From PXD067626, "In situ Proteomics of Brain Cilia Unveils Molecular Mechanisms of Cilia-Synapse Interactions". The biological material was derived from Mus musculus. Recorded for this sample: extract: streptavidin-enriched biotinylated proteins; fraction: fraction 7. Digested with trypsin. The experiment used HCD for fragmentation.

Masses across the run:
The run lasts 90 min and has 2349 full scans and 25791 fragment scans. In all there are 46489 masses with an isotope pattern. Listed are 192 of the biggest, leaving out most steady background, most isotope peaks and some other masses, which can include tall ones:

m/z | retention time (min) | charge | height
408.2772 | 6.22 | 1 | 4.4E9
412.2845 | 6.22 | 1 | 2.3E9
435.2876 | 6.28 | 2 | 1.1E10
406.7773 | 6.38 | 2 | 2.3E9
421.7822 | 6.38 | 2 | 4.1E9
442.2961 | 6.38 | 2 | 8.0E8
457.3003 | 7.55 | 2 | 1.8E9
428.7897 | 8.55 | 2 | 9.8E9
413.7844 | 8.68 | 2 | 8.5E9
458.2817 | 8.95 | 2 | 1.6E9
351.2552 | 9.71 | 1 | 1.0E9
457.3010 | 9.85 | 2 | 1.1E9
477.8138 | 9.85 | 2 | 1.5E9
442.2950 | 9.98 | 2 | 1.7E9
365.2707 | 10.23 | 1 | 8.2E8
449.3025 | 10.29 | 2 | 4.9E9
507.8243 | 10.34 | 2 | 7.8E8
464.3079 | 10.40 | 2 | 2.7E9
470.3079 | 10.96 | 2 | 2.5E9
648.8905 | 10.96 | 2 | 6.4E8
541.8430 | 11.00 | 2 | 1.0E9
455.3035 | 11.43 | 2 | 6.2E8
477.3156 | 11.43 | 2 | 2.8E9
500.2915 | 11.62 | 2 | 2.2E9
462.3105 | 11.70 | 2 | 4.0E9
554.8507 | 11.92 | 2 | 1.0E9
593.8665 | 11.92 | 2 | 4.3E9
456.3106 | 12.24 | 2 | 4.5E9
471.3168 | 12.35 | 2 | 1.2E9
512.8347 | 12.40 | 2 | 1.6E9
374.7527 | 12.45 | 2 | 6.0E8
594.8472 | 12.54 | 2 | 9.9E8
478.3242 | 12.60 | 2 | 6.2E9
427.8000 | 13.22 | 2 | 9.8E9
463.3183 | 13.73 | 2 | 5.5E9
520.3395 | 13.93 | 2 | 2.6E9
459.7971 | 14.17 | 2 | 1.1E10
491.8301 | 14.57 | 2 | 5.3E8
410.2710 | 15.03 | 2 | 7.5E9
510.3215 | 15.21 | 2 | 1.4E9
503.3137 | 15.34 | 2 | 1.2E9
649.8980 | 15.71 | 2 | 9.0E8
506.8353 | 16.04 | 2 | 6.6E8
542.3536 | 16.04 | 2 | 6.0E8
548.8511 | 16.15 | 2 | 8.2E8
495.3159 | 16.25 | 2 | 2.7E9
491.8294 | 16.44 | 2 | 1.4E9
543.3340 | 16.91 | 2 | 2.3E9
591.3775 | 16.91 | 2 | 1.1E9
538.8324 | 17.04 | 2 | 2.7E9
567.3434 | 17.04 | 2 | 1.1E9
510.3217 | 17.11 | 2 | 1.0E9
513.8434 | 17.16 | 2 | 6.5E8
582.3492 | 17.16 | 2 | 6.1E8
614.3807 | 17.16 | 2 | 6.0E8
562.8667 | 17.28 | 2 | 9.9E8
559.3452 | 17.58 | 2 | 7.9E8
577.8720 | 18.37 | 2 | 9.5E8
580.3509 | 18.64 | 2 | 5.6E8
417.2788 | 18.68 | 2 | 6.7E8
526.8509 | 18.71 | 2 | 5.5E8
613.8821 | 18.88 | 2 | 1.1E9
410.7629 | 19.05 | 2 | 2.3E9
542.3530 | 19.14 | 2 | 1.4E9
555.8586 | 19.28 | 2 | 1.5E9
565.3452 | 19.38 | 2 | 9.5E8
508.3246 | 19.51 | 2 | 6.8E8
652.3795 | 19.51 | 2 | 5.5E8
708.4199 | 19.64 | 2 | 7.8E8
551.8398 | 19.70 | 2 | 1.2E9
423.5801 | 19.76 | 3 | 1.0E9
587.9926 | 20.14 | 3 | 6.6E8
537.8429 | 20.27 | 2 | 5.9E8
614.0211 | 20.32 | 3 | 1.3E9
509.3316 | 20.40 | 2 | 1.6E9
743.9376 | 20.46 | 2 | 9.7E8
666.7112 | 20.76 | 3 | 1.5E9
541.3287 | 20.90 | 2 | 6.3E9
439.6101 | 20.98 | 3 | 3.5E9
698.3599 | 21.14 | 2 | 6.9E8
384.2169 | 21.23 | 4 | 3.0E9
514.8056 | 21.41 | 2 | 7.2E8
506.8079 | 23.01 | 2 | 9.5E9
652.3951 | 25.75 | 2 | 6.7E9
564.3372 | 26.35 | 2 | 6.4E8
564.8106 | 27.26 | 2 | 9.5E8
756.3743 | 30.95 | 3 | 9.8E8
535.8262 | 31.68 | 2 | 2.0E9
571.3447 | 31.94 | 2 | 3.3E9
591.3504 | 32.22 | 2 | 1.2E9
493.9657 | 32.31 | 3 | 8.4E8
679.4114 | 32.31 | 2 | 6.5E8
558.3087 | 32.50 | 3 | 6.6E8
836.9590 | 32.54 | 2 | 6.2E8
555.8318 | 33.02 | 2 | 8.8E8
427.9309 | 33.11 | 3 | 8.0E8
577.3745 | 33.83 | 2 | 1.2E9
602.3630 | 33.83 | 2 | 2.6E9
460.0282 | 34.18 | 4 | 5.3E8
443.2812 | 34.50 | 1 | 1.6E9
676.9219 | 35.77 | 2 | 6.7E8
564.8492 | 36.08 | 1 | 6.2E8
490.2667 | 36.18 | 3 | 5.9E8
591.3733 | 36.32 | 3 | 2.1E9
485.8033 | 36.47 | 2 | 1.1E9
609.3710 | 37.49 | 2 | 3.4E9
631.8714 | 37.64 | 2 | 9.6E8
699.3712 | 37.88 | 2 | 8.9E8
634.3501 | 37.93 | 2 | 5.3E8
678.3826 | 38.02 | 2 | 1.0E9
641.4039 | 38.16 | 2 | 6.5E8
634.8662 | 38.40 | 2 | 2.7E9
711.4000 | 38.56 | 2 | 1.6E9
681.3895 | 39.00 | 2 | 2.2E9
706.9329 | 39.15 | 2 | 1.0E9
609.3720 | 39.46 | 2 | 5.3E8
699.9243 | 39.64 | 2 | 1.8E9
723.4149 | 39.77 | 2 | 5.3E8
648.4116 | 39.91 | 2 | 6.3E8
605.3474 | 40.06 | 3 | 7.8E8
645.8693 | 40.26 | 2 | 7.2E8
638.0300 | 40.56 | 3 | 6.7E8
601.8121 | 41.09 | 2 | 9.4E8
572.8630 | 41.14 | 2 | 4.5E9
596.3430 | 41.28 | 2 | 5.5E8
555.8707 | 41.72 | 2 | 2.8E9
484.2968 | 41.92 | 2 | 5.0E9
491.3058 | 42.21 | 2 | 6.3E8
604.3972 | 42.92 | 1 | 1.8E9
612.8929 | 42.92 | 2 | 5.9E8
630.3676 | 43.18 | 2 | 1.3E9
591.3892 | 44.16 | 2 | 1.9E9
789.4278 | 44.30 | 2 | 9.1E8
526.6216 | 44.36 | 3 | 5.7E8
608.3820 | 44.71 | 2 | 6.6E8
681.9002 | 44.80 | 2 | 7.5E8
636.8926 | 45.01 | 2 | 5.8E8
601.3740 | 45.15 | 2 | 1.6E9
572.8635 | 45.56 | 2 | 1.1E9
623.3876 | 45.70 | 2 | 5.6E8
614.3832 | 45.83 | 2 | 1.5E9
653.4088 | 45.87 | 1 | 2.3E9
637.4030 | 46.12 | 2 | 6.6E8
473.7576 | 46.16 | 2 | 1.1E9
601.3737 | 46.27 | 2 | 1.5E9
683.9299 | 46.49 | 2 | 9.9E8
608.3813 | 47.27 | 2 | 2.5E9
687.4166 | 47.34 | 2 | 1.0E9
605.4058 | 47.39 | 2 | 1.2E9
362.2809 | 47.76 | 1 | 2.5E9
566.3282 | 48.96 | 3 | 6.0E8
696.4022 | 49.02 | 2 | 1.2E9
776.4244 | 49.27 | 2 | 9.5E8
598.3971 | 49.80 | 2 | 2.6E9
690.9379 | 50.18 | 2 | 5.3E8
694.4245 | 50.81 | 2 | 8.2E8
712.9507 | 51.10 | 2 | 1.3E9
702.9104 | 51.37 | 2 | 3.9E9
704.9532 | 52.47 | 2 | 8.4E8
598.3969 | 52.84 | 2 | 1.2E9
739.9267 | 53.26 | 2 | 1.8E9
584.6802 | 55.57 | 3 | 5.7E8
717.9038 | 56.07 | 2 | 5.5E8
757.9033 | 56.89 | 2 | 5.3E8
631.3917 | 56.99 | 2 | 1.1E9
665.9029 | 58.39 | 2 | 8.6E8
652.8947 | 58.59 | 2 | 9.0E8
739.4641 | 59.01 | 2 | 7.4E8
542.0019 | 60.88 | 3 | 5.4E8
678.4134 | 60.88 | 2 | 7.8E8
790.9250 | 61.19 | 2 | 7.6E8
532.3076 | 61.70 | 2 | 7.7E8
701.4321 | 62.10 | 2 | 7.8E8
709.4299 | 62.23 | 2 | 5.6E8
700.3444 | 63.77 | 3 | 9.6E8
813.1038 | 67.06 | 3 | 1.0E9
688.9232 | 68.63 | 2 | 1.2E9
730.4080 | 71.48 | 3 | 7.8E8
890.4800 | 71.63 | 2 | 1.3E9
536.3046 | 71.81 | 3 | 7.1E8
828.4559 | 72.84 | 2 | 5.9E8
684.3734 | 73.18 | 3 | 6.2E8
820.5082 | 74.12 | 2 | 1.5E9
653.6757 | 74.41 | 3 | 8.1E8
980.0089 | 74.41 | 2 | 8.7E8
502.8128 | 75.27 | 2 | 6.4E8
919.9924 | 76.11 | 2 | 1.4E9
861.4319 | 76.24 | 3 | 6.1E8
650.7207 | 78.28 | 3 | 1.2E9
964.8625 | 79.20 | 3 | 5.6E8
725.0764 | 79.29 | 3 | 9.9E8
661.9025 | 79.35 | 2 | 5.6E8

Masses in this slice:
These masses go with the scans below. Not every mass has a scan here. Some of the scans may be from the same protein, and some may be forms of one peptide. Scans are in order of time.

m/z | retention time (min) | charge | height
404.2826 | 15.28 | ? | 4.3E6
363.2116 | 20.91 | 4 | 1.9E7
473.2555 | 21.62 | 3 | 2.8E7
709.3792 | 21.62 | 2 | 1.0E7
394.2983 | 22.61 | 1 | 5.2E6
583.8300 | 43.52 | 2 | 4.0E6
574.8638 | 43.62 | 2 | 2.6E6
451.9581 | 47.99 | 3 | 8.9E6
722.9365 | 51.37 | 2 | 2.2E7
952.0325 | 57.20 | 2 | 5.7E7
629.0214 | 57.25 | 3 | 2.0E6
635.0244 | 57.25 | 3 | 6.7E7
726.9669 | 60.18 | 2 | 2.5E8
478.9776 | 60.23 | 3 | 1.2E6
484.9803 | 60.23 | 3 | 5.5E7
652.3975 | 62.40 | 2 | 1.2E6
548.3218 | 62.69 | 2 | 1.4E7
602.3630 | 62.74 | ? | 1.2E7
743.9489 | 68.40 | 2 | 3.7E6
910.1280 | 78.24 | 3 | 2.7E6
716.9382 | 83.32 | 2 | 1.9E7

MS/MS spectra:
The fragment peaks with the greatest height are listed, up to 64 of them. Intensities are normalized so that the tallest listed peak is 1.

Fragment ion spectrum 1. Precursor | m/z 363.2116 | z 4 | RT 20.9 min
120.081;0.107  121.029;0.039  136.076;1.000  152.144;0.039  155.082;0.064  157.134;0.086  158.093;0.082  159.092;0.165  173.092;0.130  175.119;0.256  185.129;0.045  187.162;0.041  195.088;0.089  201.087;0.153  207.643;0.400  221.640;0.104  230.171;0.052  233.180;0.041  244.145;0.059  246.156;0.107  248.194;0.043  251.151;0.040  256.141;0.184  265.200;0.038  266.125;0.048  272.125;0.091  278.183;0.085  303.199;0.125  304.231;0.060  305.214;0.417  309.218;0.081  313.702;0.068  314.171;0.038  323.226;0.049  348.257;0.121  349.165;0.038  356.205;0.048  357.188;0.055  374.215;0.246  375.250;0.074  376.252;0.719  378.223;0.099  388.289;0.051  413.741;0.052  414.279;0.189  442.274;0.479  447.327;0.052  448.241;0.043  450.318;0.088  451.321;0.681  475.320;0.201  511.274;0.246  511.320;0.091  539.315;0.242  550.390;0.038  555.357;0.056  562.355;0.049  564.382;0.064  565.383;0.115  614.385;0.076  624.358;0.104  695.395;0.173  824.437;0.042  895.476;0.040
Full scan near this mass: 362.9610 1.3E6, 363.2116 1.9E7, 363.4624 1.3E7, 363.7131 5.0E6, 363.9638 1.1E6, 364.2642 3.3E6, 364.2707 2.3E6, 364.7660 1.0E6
Candidate: [+304.2071]-HLAEALHQAR (very high, 99%)
Matched peaks:
mz,ion
175.119,y1
246.156,y2
374.215,y3
511.274,y4
256.141,y4^2+
624.358,y5
695.395,y6
824.437,y7
895.476,y8
448.241,y8^2+
442.274,b1
221.640,b1^2+
555.357,b2
278.183,b2^2+
313.702,b3^2+
378.223,b4^2+
413.741,b5^2+
158.093,y1-NH3
356.205,y3-H2O
357.188,y3-NH3
414.279,a1
272.125,AEA internal
314.171,LAE internal
305.214,cleaved tag

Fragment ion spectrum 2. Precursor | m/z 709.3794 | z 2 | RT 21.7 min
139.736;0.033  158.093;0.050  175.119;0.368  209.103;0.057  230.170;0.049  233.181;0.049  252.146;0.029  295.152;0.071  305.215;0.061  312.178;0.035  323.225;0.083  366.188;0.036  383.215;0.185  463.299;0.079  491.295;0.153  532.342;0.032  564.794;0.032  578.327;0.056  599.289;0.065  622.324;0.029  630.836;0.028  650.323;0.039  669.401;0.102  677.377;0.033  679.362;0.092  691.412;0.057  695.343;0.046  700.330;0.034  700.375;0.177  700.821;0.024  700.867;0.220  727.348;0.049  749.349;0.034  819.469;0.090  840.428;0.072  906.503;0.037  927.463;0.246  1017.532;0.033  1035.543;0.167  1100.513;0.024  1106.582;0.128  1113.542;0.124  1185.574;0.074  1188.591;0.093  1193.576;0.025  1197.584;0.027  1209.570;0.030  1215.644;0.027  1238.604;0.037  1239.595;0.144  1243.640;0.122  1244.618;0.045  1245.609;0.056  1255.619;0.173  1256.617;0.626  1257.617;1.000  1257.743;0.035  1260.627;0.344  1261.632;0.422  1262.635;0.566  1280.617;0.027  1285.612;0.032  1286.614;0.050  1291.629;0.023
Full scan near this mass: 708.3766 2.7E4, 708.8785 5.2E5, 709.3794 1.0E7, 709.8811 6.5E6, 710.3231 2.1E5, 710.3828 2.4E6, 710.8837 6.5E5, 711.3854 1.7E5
Candidate: [+304.2071]-WSLQSEAHR (very high, 99%)
Matched peaks:
mz,ion
175.119,y1
312.178,y2
383.215,y3
599.289,y5
727.348,y6
840.428,y7
927.463,y8
491.295,b1
578.327,b2
691.412,b3
819.469,b4
906.503,b5
1035.543,b6
1106.582,b7
1243.640,b8
622.324,b8^2+
158.093,y1-NH3
295.152,y2-NH3
366.188,y3-NH3
1017.532,b6-H2O
463.299,a1
1215.644,a8
700.375,parent-H2O^2+
700.867,parent-NH3^2+
305.215,cleaved tag

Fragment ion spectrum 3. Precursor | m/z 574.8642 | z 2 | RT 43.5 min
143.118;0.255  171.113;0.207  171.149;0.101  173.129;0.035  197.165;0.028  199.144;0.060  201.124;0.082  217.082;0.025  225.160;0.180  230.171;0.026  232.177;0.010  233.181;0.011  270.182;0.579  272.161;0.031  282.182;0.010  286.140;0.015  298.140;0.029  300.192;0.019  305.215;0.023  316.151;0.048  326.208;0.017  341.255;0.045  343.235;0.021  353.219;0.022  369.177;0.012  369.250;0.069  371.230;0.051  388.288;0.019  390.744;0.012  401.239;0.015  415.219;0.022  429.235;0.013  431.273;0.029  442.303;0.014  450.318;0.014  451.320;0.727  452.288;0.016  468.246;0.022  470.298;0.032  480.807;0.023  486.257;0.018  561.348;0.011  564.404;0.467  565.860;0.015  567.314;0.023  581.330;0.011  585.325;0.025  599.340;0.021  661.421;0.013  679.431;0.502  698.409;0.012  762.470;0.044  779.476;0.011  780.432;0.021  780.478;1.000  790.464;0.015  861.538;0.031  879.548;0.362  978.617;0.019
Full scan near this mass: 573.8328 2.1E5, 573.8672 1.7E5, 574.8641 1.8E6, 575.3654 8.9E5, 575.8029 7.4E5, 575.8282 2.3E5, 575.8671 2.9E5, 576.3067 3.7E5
Candidate: GLVVTDIK[+304.2071] (very high, 99%)
Matched peaks:
mz,ion
451.320,y1
564.404,y2
679.431,y3
780.478,y4
390.744,y4^2+
879.548,y5
978.617,y6
171.113,b2
270.182,b3
369.250,b4
470.298,b5
585.325,b6
698.409,b7
661.421,y3-H2O
762.470,y4-H2O
861.538,y5-H2O
431.273,y5-H2O^2+
480.807,y6-H2O^2+
452.288,b5-H2O
567.314,b6-H2O
143.118,a2
341.255,a4
442.303,a5
565.860,parent-H2O^2+
171.149,VV-CO internal
173.129,VT-CO internal
199.144,VV internal
201.124,VT internal
217.082,TD internal
282.182,VVT-H2O internal
298.140,VTD-H2O internal
300.192,VVT internal
316.151,VTD internal
415.219,VVTD internal
429.235,VTDI internal
305.215,cleaved tag

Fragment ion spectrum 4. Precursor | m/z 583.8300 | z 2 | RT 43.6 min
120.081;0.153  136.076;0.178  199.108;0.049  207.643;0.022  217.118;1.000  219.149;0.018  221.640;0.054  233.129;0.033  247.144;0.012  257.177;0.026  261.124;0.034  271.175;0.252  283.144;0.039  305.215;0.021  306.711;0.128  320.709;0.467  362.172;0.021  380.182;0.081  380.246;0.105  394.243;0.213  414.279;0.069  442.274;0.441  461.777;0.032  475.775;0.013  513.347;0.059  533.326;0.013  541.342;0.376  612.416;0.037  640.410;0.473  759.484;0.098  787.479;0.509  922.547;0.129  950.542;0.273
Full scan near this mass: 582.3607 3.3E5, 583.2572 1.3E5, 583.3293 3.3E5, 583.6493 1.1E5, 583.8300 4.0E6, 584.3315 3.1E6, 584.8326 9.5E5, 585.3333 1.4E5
Candidate: [+304.2071]-HVVFYPT (high, 95%)
Matched peaks:
mz,ion
217.118,y2
380.182,y3
442.274,b1
541.342,b2
640.410,b3
787.479,b4
394.243,b4^2+
950.542,b5
475.775,b5^2+
199.108,y2-H2O
362.172,y3-H2O
414.279,a1
513.347,a2
612.416,a3
759.484,a4
922.547,a5
219.149,VF-CO internal
233.129,YP-CO internal
247.144,VF internal
261.124,YP internal
120.081,immonium F
136.076,immonium Y
305.215,cleaved tag

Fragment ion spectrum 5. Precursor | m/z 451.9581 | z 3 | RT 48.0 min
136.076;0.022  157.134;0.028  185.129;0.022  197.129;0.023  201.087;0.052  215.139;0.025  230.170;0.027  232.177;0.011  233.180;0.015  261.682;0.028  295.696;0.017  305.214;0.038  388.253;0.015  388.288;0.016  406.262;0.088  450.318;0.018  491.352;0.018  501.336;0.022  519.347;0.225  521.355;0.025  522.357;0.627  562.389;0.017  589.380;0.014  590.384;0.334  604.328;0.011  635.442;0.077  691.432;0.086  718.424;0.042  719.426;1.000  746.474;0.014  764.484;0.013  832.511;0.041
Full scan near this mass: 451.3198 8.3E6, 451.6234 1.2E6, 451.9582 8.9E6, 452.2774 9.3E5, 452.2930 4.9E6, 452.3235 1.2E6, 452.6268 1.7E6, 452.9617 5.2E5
Candidate: [+304.2071]-TLAEIAK[+304.2071] (moderate, 80%); alternatively [+304.2071]-TLAELAK[+304.2071] (very low, 20%)
Matched peaks, assuming the first:
mz,ion
522.357,y2
261.682,y2^2+
635.442,y3
764.484,y4
406.262,b1
519.347,b2
590.384,b3
719.426,b4
832.511,b5
746.474,y4-H2O
501.336,b2-H2O
491.352,a2
562.389,a3
691.432,a4
157.134,LA-CO internal
185.129,LA internal
201.087,AE internal
305.214,cleaved tag

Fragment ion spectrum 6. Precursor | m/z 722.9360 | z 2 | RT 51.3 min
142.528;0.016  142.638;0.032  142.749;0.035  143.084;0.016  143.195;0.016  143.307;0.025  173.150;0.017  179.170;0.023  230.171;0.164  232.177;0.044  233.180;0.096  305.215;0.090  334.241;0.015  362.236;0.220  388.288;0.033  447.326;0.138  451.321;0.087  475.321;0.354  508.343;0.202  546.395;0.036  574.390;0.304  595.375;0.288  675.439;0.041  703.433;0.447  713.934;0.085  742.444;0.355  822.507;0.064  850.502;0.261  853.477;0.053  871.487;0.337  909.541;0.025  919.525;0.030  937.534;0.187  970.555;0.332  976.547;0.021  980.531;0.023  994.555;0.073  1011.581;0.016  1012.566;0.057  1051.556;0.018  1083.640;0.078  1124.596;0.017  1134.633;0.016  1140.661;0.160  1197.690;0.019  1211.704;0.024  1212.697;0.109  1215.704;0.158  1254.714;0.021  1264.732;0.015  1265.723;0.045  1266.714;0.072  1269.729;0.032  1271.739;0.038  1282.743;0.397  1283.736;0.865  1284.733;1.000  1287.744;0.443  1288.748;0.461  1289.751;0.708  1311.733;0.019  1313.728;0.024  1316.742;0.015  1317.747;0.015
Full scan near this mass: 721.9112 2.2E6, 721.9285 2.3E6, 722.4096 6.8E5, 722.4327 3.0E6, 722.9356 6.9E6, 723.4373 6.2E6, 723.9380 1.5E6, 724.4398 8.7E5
Candidate: [+304.2071]-GIVEFSGK[+304.2071] (very high, 99%)
Matched peaks:
mz,ion
451.321,y1
508.343,y2
595.375,y3
742.444,y4
871.487,y5
970.555,y6
1083.640,y7
362.236,b1
475.321,b2
574.390,b3
703.433,b4
850.502,b5
937.534,b6
994.555,b7
853.477,y5-H2O
919.525,b6-H2O
976.547,b7-H2O
334.241,a1
447.326,a2
546.395,a3
675.439,a4
822.507,a5
909.541,a6
713.934,parent-H2O^2+
305.215,cleaved tag

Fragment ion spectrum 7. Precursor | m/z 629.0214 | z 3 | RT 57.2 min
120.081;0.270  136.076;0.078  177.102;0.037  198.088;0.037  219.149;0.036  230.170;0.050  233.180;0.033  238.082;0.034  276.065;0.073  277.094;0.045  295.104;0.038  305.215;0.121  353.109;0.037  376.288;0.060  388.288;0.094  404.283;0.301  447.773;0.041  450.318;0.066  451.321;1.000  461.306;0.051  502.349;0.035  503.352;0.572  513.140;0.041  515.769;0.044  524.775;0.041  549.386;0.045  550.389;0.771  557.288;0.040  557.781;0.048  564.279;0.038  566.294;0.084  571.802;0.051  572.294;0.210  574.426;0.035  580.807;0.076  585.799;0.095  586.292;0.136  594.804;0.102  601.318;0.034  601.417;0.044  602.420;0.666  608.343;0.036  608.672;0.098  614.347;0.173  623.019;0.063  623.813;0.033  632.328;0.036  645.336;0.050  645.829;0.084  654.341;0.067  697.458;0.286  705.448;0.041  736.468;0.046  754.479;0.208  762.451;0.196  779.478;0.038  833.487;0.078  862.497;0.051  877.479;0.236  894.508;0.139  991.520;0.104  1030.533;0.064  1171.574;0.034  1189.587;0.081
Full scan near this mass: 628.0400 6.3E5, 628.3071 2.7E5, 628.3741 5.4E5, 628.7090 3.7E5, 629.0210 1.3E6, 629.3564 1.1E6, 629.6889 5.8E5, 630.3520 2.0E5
Candidate: [+304.2071]-VVVC[+57.0215]DNGT[-18.0106]GFVK[+304.2071] (moderate, 75%); alternatively other (very low, 25%)
Matched peaks:
mz,ion
451.321,y1
550.389,y2
697.458,y3
754.479,y4
447.773,y6^2+
404.283,b1
503.352,b2
602.420,b3
762.451,b4
877.479,b5
991.520,b6
736.468,y4-H2O
1030.533,b7-H2O
1171.574,b9-NH3
376.288,a1
574.426,a3
623.019,parent-H2O^3+
198.088,GT[-18.0106]G internal
276.065,C[+57.0215]D internal
120.081,immonium F
305.215,cleaved tag

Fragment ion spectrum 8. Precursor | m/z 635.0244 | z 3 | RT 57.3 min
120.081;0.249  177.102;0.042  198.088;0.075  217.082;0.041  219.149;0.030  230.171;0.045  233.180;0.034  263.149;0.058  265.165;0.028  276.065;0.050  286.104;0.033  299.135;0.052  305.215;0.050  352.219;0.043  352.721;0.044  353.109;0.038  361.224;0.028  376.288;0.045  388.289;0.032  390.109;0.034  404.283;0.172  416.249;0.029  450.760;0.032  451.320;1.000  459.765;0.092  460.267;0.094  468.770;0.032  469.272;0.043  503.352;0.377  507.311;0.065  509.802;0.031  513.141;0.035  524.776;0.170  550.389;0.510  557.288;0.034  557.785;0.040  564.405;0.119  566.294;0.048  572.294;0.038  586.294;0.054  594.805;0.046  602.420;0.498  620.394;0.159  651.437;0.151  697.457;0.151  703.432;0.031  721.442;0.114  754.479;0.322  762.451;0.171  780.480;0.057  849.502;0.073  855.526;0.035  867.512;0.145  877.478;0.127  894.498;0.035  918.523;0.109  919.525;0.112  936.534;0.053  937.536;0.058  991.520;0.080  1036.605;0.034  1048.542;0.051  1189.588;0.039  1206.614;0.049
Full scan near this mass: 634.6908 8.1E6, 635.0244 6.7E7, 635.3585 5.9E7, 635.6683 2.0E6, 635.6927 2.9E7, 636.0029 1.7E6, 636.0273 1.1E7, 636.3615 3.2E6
Candidate: [+304.2071]-VVVC[+57.0215]DNGTGFVK[+304.2071] (very high, 99%)
Matched peaks:
mz,ion
451.320,y1
550.389,y2
697.457,y3
754.479,y4
855.526,y5
404.283,b1
503.352,b2
602.420,b3
762.451,b4
877.478,b5
991.520,b6
1048.542,b7
1206.614,b9
1189.588,b9-NH3
376.288,a1
276.065,C[+57.0215]D internal
390.109,C[+57.0215]DN internal
120.081,immonium F
305.215,cleaved tag
Probably mixed in: [+304.2071]-TTLTQSVSESLK[+304.2071], 3+, precursor 634.71. Ions: b2 507.311, y2 564.405, b3 620.394, y3 651.437, b4 721.442, y4 780.480, b5 849.502, y5 867.512, b6 936.534

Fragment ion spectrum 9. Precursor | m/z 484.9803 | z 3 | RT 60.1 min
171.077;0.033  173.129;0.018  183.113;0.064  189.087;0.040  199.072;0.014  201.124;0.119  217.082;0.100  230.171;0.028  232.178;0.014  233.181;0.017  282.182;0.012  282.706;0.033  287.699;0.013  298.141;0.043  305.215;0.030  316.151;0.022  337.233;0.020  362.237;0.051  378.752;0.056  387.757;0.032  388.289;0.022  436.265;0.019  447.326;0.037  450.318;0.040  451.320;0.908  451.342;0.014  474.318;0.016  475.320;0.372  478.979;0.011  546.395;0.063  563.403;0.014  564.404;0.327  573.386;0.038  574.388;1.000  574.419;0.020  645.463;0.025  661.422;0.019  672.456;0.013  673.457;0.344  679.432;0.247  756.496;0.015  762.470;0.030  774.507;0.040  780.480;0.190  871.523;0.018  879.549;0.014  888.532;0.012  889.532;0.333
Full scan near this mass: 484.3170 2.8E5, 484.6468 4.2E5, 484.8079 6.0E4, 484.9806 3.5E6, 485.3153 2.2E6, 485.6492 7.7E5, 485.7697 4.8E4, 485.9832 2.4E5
Against scan 3, the neutral mass is about 304.21 Da heavier. Recurring here: scan 3's y1, y2, y3, y4 and y5. Moved by the same mass: scan 3's b2 to 475.320, b3 to 574.388, b4 to 673.457, b5 to 774.507, b6 to 889.532.
Candidate: [+304.2071]-GLVVTDIK[+304.2071] (very high, 99%)
Matched peaks:
mz,ion
451.320,y1
564.404,y2
282.706,y2^2+
679.432,y3
780.480,y4
879.549,y5
362.237,b1
475.320,b2
574.388,b3
673.457,b4
774.507,b5
889.532,b6
661.422,y3-H2O
762.470,y4-H2O
756.496,b5-H2O
871.523,b6-H2O
447.326,a2
546.395,a3
645.463,a4
478.979,parent-H2O^3+
173.129,VT-CO internal
183.113,VT-H2O internal
189.087,TD-CO internal
199.072,TD-H2O internal
201.124,VT internal
217.082,TD internal
298.141,VTD-H2O internal
316.151,VTD internal
305.215,cleaved tag

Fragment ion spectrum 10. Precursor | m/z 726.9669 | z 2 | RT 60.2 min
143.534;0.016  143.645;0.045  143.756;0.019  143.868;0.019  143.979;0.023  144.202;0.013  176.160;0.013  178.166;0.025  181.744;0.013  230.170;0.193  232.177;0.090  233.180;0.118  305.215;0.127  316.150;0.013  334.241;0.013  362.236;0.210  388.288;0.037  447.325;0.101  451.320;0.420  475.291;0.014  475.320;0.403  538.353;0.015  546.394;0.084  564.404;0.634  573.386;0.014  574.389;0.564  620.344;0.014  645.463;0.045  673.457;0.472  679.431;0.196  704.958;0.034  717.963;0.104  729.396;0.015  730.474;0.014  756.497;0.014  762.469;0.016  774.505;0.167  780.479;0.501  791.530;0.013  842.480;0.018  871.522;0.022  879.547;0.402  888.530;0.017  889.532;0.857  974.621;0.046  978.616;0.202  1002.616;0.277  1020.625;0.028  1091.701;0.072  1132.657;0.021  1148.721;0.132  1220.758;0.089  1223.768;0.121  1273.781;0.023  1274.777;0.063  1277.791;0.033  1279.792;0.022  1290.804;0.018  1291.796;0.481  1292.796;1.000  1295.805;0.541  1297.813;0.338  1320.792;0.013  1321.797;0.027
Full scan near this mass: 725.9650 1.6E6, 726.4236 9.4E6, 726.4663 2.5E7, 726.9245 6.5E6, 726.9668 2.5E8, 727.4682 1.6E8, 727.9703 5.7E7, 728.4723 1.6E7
Same neutral mass as scan 9, at another charge and at about the same time. The peaks in common include that scan's b4, b5, b6, y1, y2, y3, y4 and y5.
Candidate: [+304.2071]-GLVVTDIK[+304.2071] (very high, 99%)
Matched peaks:
mz,ion
451.320,y1
564.404,y2
679.431,y3
780.479,y4
879.547,y5
978.616,y6
1091.701,y7
362.236,b1
475.320,b2
574.389,b3
673.457,b4
774.505,b5
889.532,b6
1002.616,b7
762.469,y4-H2O
756.497,b5-H2O
871.522,b6-H2O
334.241,a1
447.325,a2
546.394,a3
645.463,a4
974.621,a7
717.963,parent-H2O^2+
316.150,VTD internal
305.215,cleaved tag

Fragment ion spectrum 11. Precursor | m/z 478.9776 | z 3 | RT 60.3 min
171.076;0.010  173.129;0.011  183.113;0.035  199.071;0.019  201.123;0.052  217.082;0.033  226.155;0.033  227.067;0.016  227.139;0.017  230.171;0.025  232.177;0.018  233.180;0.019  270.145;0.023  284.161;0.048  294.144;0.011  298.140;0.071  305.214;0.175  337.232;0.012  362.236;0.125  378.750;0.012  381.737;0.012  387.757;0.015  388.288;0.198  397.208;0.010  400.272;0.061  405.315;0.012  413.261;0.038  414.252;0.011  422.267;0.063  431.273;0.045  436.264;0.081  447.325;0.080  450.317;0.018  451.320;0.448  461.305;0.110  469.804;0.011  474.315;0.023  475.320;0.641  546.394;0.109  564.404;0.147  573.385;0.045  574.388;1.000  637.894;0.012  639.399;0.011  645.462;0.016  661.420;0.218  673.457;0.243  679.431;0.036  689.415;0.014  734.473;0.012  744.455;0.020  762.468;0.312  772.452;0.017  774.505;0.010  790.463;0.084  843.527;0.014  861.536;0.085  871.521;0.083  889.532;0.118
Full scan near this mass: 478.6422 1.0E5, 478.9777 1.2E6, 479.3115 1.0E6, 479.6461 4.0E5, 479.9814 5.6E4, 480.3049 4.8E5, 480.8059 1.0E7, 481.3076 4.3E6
Against scan 9, this peptide measures about 18.01 Da lighter. Shared peaks include scan 9's b1, b2, b3, b4, b5, y1 and y2. Shifted by that mass: that scan's b6 to 871.521, y3 to 661.420, y4 to 762.468, y5 to 861.536.
Candidate: [+304.2071]-GLVVTD[-18.0106]IK[+304.2071] (moderate, 75%); alternatively [+304.2071]-GLVVT[-18.0106]DIK[+304.2071] (very low, 10%)
Matched peaks, assuming the first:
mz,ion
451.320,y1
564.404,y2
661.420,y3
762.468,y4
381.737,y4^2+
861.536,y5
431.273,y5^2+
362.236,b1
475.320,b2
574.388,b3
673.457,b4
774.505,b5
871.521,b6
744.455,y4-H2O
843.527,y5-H2O
422.267,y5-H2O^2+
447.325,a2
546.394,a3
645.462,a4
171.076,TD[-18.0106]-CO internal
173.129,VT-CO internal
183.113,VT-H2O internal
199.071,TD[-18.0106] internal
201.123,VT internal
298.140,VTD[-18.0106] internal
397.208,VVTD[-18.0106] internal
305.214,cleaved tag

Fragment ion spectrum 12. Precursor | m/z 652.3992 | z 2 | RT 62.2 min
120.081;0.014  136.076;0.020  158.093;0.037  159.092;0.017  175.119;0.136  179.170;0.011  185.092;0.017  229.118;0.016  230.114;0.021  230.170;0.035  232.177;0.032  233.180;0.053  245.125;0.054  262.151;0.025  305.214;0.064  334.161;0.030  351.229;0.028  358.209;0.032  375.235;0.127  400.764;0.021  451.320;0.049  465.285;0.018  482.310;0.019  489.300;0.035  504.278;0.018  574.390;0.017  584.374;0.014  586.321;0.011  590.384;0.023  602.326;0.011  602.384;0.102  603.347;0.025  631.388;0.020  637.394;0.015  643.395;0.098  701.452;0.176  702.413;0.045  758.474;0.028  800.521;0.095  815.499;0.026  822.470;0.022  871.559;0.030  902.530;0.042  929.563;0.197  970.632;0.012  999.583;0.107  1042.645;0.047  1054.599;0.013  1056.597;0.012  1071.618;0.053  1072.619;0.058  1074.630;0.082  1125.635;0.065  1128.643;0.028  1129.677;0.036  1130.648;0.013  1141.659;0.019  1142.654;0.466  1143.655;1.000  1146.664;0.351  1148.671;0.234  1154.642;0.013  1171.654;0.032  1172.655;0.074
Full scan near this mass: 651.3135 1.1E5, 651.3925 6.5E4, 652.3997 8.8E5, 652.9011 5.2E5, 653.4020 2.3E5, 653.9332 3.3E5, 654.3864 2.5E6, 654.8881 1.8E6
Candidate: [+304.2071]-PSLVVELSR (very high, 99%)
Matched peaks:
mz,ion
175.119,y1
262.151,y2
375.235,y3
504.278,y4
603.347,y5
702.413,y6
815.499,y7
902.530,y8
489.300,b2
602.384,b3
701.452,b4
800.521,b5
929.563,b6
1042.645,b7
1129.677,b8
158.093,y1-NH3
245.125,y2-NH3
358.209,y3-NH3
586.321,y5-NH3
584.374,b3-H2O
574.390,a3
643.395,parent-H2O^2+
305.214,cleaved tag

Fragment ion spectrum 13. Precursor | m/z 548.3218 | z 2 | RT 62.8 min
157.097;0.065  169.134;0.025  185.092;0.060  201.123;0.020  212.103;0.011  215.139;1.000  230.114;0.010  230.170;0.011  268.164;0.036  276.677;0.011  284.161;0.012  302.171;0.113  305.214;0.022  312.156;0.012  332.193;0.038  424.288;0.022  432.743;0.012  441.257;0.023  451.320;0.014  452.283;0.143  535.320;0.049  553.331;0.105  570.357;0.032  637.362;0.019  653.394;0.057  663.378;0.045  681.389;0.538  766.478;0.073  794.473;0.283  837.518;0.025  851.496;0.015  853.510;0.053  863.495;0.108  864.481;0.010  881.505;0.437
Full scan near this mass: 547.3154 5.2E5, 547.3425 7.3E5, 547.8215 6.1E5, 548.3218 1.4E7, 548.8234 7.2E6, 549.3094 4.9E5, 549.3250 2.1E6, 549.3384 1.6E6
Candidate: [+304.2071]-FTQISPV (very high, 98%)
Matched peaks:
mz,ion
215.139,y2
302.171,y3
452.283,b1
553.331,b2
681.389,b3
794.473,b4
881.505,b5
284.161,y3-H2O
535.320,b2-H2O
663.378,b3-H2O
863.495,b5-H2O
864.481,b5-NH3
424.288,a1
653.394,a3
766.478,a4
853.510,a5
157.097,SP-CO internal
185.092,SP internal
201.123,IS internal
212.103,TQ-H2O internal
230.114,TQ internal
305.214,cleaved tag

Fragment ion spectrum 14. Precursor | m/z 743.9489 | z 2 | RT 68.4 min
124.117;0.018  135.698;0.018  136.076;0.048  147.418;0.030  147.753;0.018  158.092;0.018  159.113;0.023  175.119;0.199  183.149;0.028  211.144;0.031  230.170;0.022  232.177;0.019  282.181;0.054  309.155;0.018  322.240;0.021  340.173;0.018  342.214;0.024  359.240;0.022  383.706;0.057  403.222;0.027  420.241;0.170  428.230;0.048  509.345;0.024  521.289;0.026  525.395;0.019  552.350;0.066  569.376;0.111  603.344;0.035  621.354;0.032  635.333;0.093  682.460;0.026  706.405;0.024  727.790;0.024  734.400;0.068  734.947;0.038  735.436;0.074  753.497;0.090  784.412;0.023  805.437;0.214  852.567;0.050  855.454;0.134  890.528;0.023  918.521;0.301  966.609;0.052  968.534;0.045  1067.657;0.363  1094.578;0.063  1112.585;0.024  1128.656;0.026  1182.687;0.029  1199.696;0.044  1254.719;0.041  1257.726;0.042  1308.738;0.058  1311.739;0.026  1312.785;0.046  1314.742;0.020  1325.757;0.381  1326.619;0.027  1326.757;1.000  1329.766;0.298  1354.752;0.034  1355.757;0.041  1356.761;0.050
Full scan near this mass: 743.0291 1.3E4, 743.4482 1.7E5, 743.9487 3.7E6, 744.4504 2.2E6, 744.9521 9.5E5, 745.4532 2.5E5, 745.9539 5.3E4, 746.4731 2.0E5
Candidate: [+304.2071]-DTNVALPLALR (very high, 99%)
Matched peaks:
mz,ion
175.119,y1
359.240,y3
569.376,y5
682.460,y6
753.497,y7
852.567,y8
966.609,y9
1067.657,y10
420.241,b1
521.289,b2
635.333,b3
734.400,b4
805.437,b5
918.521,b6
1128.656,b8
1199.696,b9
1312.785,b10
158.092,y1-NH3
342.214,y3-NH3
552.350,y5-NH3
706.405,a4
890.528,a6
734.947,parent-H2O^2+
735.436,parent-NH3^2+
183.149,LP-CO internal
211.144,LP internal
282.181,ALP internal

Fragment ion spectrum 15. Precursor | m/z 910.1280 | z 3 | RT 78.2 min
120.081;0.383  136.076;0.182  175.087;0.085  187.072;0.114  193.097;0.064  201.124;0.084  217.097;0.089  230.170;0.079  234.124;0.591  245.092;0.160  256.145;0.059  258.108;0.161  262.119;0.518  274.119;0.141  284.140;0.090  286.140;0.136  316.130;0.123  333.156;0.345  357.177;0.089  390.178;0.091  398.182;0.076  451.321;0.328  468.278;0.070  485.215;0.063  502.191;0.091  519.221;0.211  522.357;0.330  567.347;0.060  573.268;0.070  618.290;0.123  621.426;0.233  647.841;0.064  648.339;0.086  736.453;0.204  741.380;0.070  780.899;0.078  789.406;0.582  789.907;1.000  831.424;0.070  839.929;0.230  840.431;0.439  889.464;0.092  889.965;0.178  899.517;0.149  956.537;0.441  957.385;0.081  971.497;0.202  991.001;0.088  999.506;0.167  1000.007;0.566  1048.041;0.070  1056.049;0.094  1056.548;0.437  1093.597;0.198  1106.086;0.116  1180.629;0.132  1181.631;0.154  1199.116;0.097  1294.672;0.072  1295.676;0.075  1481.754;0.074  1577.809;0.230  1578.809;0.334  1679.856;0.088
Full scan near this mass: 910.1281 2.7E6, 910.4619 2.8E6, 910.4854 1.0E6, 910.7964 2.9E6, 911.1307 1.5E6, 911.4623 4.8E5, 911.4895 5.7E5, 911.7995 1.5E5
Candidate: NFAGEVLGYVTPWNSHGYDVAK[+304.2071] (very high, 99%)
Matched peaks:
mz,ion
451.321,y1
522.357,y2
621.426,y3
736.453,y4
899.517,y5
956.537,y6
1093.597,y7
1180.629,y8
1294.672,y9
647.841,y9^2+
1577.809,y11
789.406,y11^2+
839.929,y12^2+
889.464,y13^2+
999.506,y15^2+
1056.049,y16^2+
262.119,b2
333.156,b3
390.178,b4
519.221,b5
618.290,b6
780.899,y11-NH3^2+
831.424,y12-NH3^2+
991.001,y15-NH3^2+
245.092,b2-NH3
316.130,b3-NH3
502.191,b5-NH3
234.124,a2
187.072,GE internal
201.124,VT internal
256.145,PW-CO internal
258.108,AGE internal
284.140,PW internal
286.140,GEV internal
357.177,AGEV internal
398.182,PWN internal
485.215,PWNS internal
120.081,immonium F
136.076,immonium Y
648.339,y9^2+ M+1
789.907,y11^2+ M+1
840.431,y12^2+ M+1
889.965,y13^2+ M+1
1181.631,y8 M+1
1295.676,y9 M+1
1578.809,y11 M+1

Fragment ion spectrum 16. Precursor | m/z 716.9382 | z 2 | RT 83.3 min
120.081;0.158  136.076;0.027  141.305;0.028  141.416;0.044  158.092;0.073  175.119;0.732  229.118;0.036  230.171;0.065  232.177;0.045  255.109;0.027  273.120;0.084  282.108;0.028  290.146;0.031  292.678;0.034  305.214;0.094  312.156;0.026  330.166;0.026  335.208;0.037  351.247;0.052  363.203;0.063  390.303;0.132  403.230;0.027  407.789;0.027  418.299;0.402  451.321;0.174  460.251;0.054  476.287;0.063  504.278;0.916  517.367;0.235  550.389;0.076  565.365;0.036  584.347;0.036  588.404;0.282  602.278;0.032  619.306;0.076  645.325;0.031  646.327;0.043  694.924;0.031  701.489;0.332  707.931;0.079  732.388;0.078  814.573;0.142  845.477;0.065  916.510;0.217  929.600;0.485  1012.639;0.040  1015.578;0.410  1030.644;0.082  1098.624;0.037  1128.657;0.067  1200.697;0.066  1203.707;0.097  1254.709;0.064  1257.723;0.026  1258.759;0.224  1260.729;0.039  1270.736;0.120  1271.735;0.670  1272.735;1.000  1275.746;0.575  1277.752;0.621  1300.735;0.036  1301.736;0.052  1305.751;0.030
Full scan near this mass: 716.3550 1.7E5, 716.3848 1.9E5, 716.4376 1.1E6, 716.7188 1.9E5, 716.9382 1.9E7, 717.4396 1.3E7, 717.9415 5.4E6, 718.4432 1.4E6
Candidate: [+304.2071]-LVALLDTLDR (very high, 99%)
Matched peaks:
mz,ion
175.119,y1
290.146,y2
403.230,y3
504.278,y4
619.306,y5
732.388,y6
845.477,y7
916.510,y8
1015.578,y9
418.299,b1
517.367,b2
588.404,b3
701.489,b4
814.573,b5
929.600,b6
1030.644,b7
1258.759,b9
158.092,y1-NH3
273.120,y2-NH3
602.278,y5-NH3
1012.639,b7-H2O
390.303,a1
707.931,parent-H2O^2+
229.118,LD internal
312.156,LDT-H2O internal
330.166,LDT internal
305.214,cleaved tag

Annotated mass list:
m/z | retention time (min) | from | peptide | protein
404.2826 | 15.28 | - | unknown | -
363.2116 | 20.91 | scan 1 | [+304.2071]-HLAEALHQAR | Chid1
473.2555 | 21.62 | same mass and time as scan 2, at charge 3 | [+304.2071]-WSLQSEAHR | Fscn1
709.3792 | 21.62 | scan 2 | [+304.2071]-WSLQSEAHR | Fscn1
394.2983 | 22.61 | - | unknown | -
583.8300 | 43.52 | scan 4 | [+304.2071]-HVVFYPT | Chid1
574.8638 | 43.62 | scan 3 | GLVVTDIK[+304.2071] | Chid1
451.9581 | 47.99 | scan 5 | [+304.2071]-TLAEIAK[+304.2071] (I or L uncertain) | Nono (or a close relative)
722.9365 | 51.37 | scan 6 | [+304.2071]-GIVEFSGK[+304.2071] | Nono
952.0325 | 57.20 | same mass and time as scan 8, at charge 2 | [+304.2071]-VVVC[+57.0215]DNGTGFVK[+304.2071] | Actr2
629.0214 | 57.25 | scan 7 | [+304.2071]-VVVC[+57.0215]DNGT[-18.0106]GFVK[+304.2071] (uncertain) | Actr2, if the peptide is right
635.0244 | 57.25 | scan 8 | [+304.2071]-VVVC[+57.0215]DNGTGFVK[+304.2071] | Actr2
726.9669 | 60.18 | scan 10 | [+304.2071]-GLVVTDIK[+304.2071] | Chid1
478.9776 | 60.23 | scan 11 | [+304.2071]-GLVVTD[-18.0106]IK[+304.2071] (site uncertain) | Chid1
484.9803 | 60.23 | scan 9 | [+304.2071]-GLVVTDIK[+304.2071] | Chid1
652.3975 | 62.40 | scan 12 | [+304.2071]-PSLVVELSR | Ap5z1
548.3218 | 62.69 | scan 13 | [+304.2071]-FTQISPV | Chid1
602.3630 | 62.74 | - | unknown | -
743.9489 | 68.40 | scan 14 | [+304.2071]-DTNVALPLALR | Ap5z1
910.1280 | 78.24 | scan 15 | NFAGEVLGYVTPWNSHGYDVAK[+304.2071] | Chid1
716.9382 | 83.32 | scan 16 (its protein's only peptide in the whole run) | [+304.2071]-LVALLDTLDR | Ptpa (rests on one peptide)

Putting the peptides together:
- Scans 1, 3, 4, 9, 10, 11, 13 and 15: 5 peptides of Chitinase domain-containing protein 1 (Chid1, Q922Q9). These scans cover residues 49-56, 76-97, 103-109, 211-220 and 353-359 of its 393 residues.
- Scans 5 and 6: 2 peptides of Non-POU domain-containing octamer-binding protein (Nono, Q99K48). These scans cover residues 122-128 and 193-200 of its 473 residues. 1 of the peptides could also come from a close relative.
- Scans 12 and 14: 2 peptides of AP-5 complex subunit zeta-1 (Ap5z1, Q3U829). These scans cover residues 616-624 and 782-792 of its 807 residues.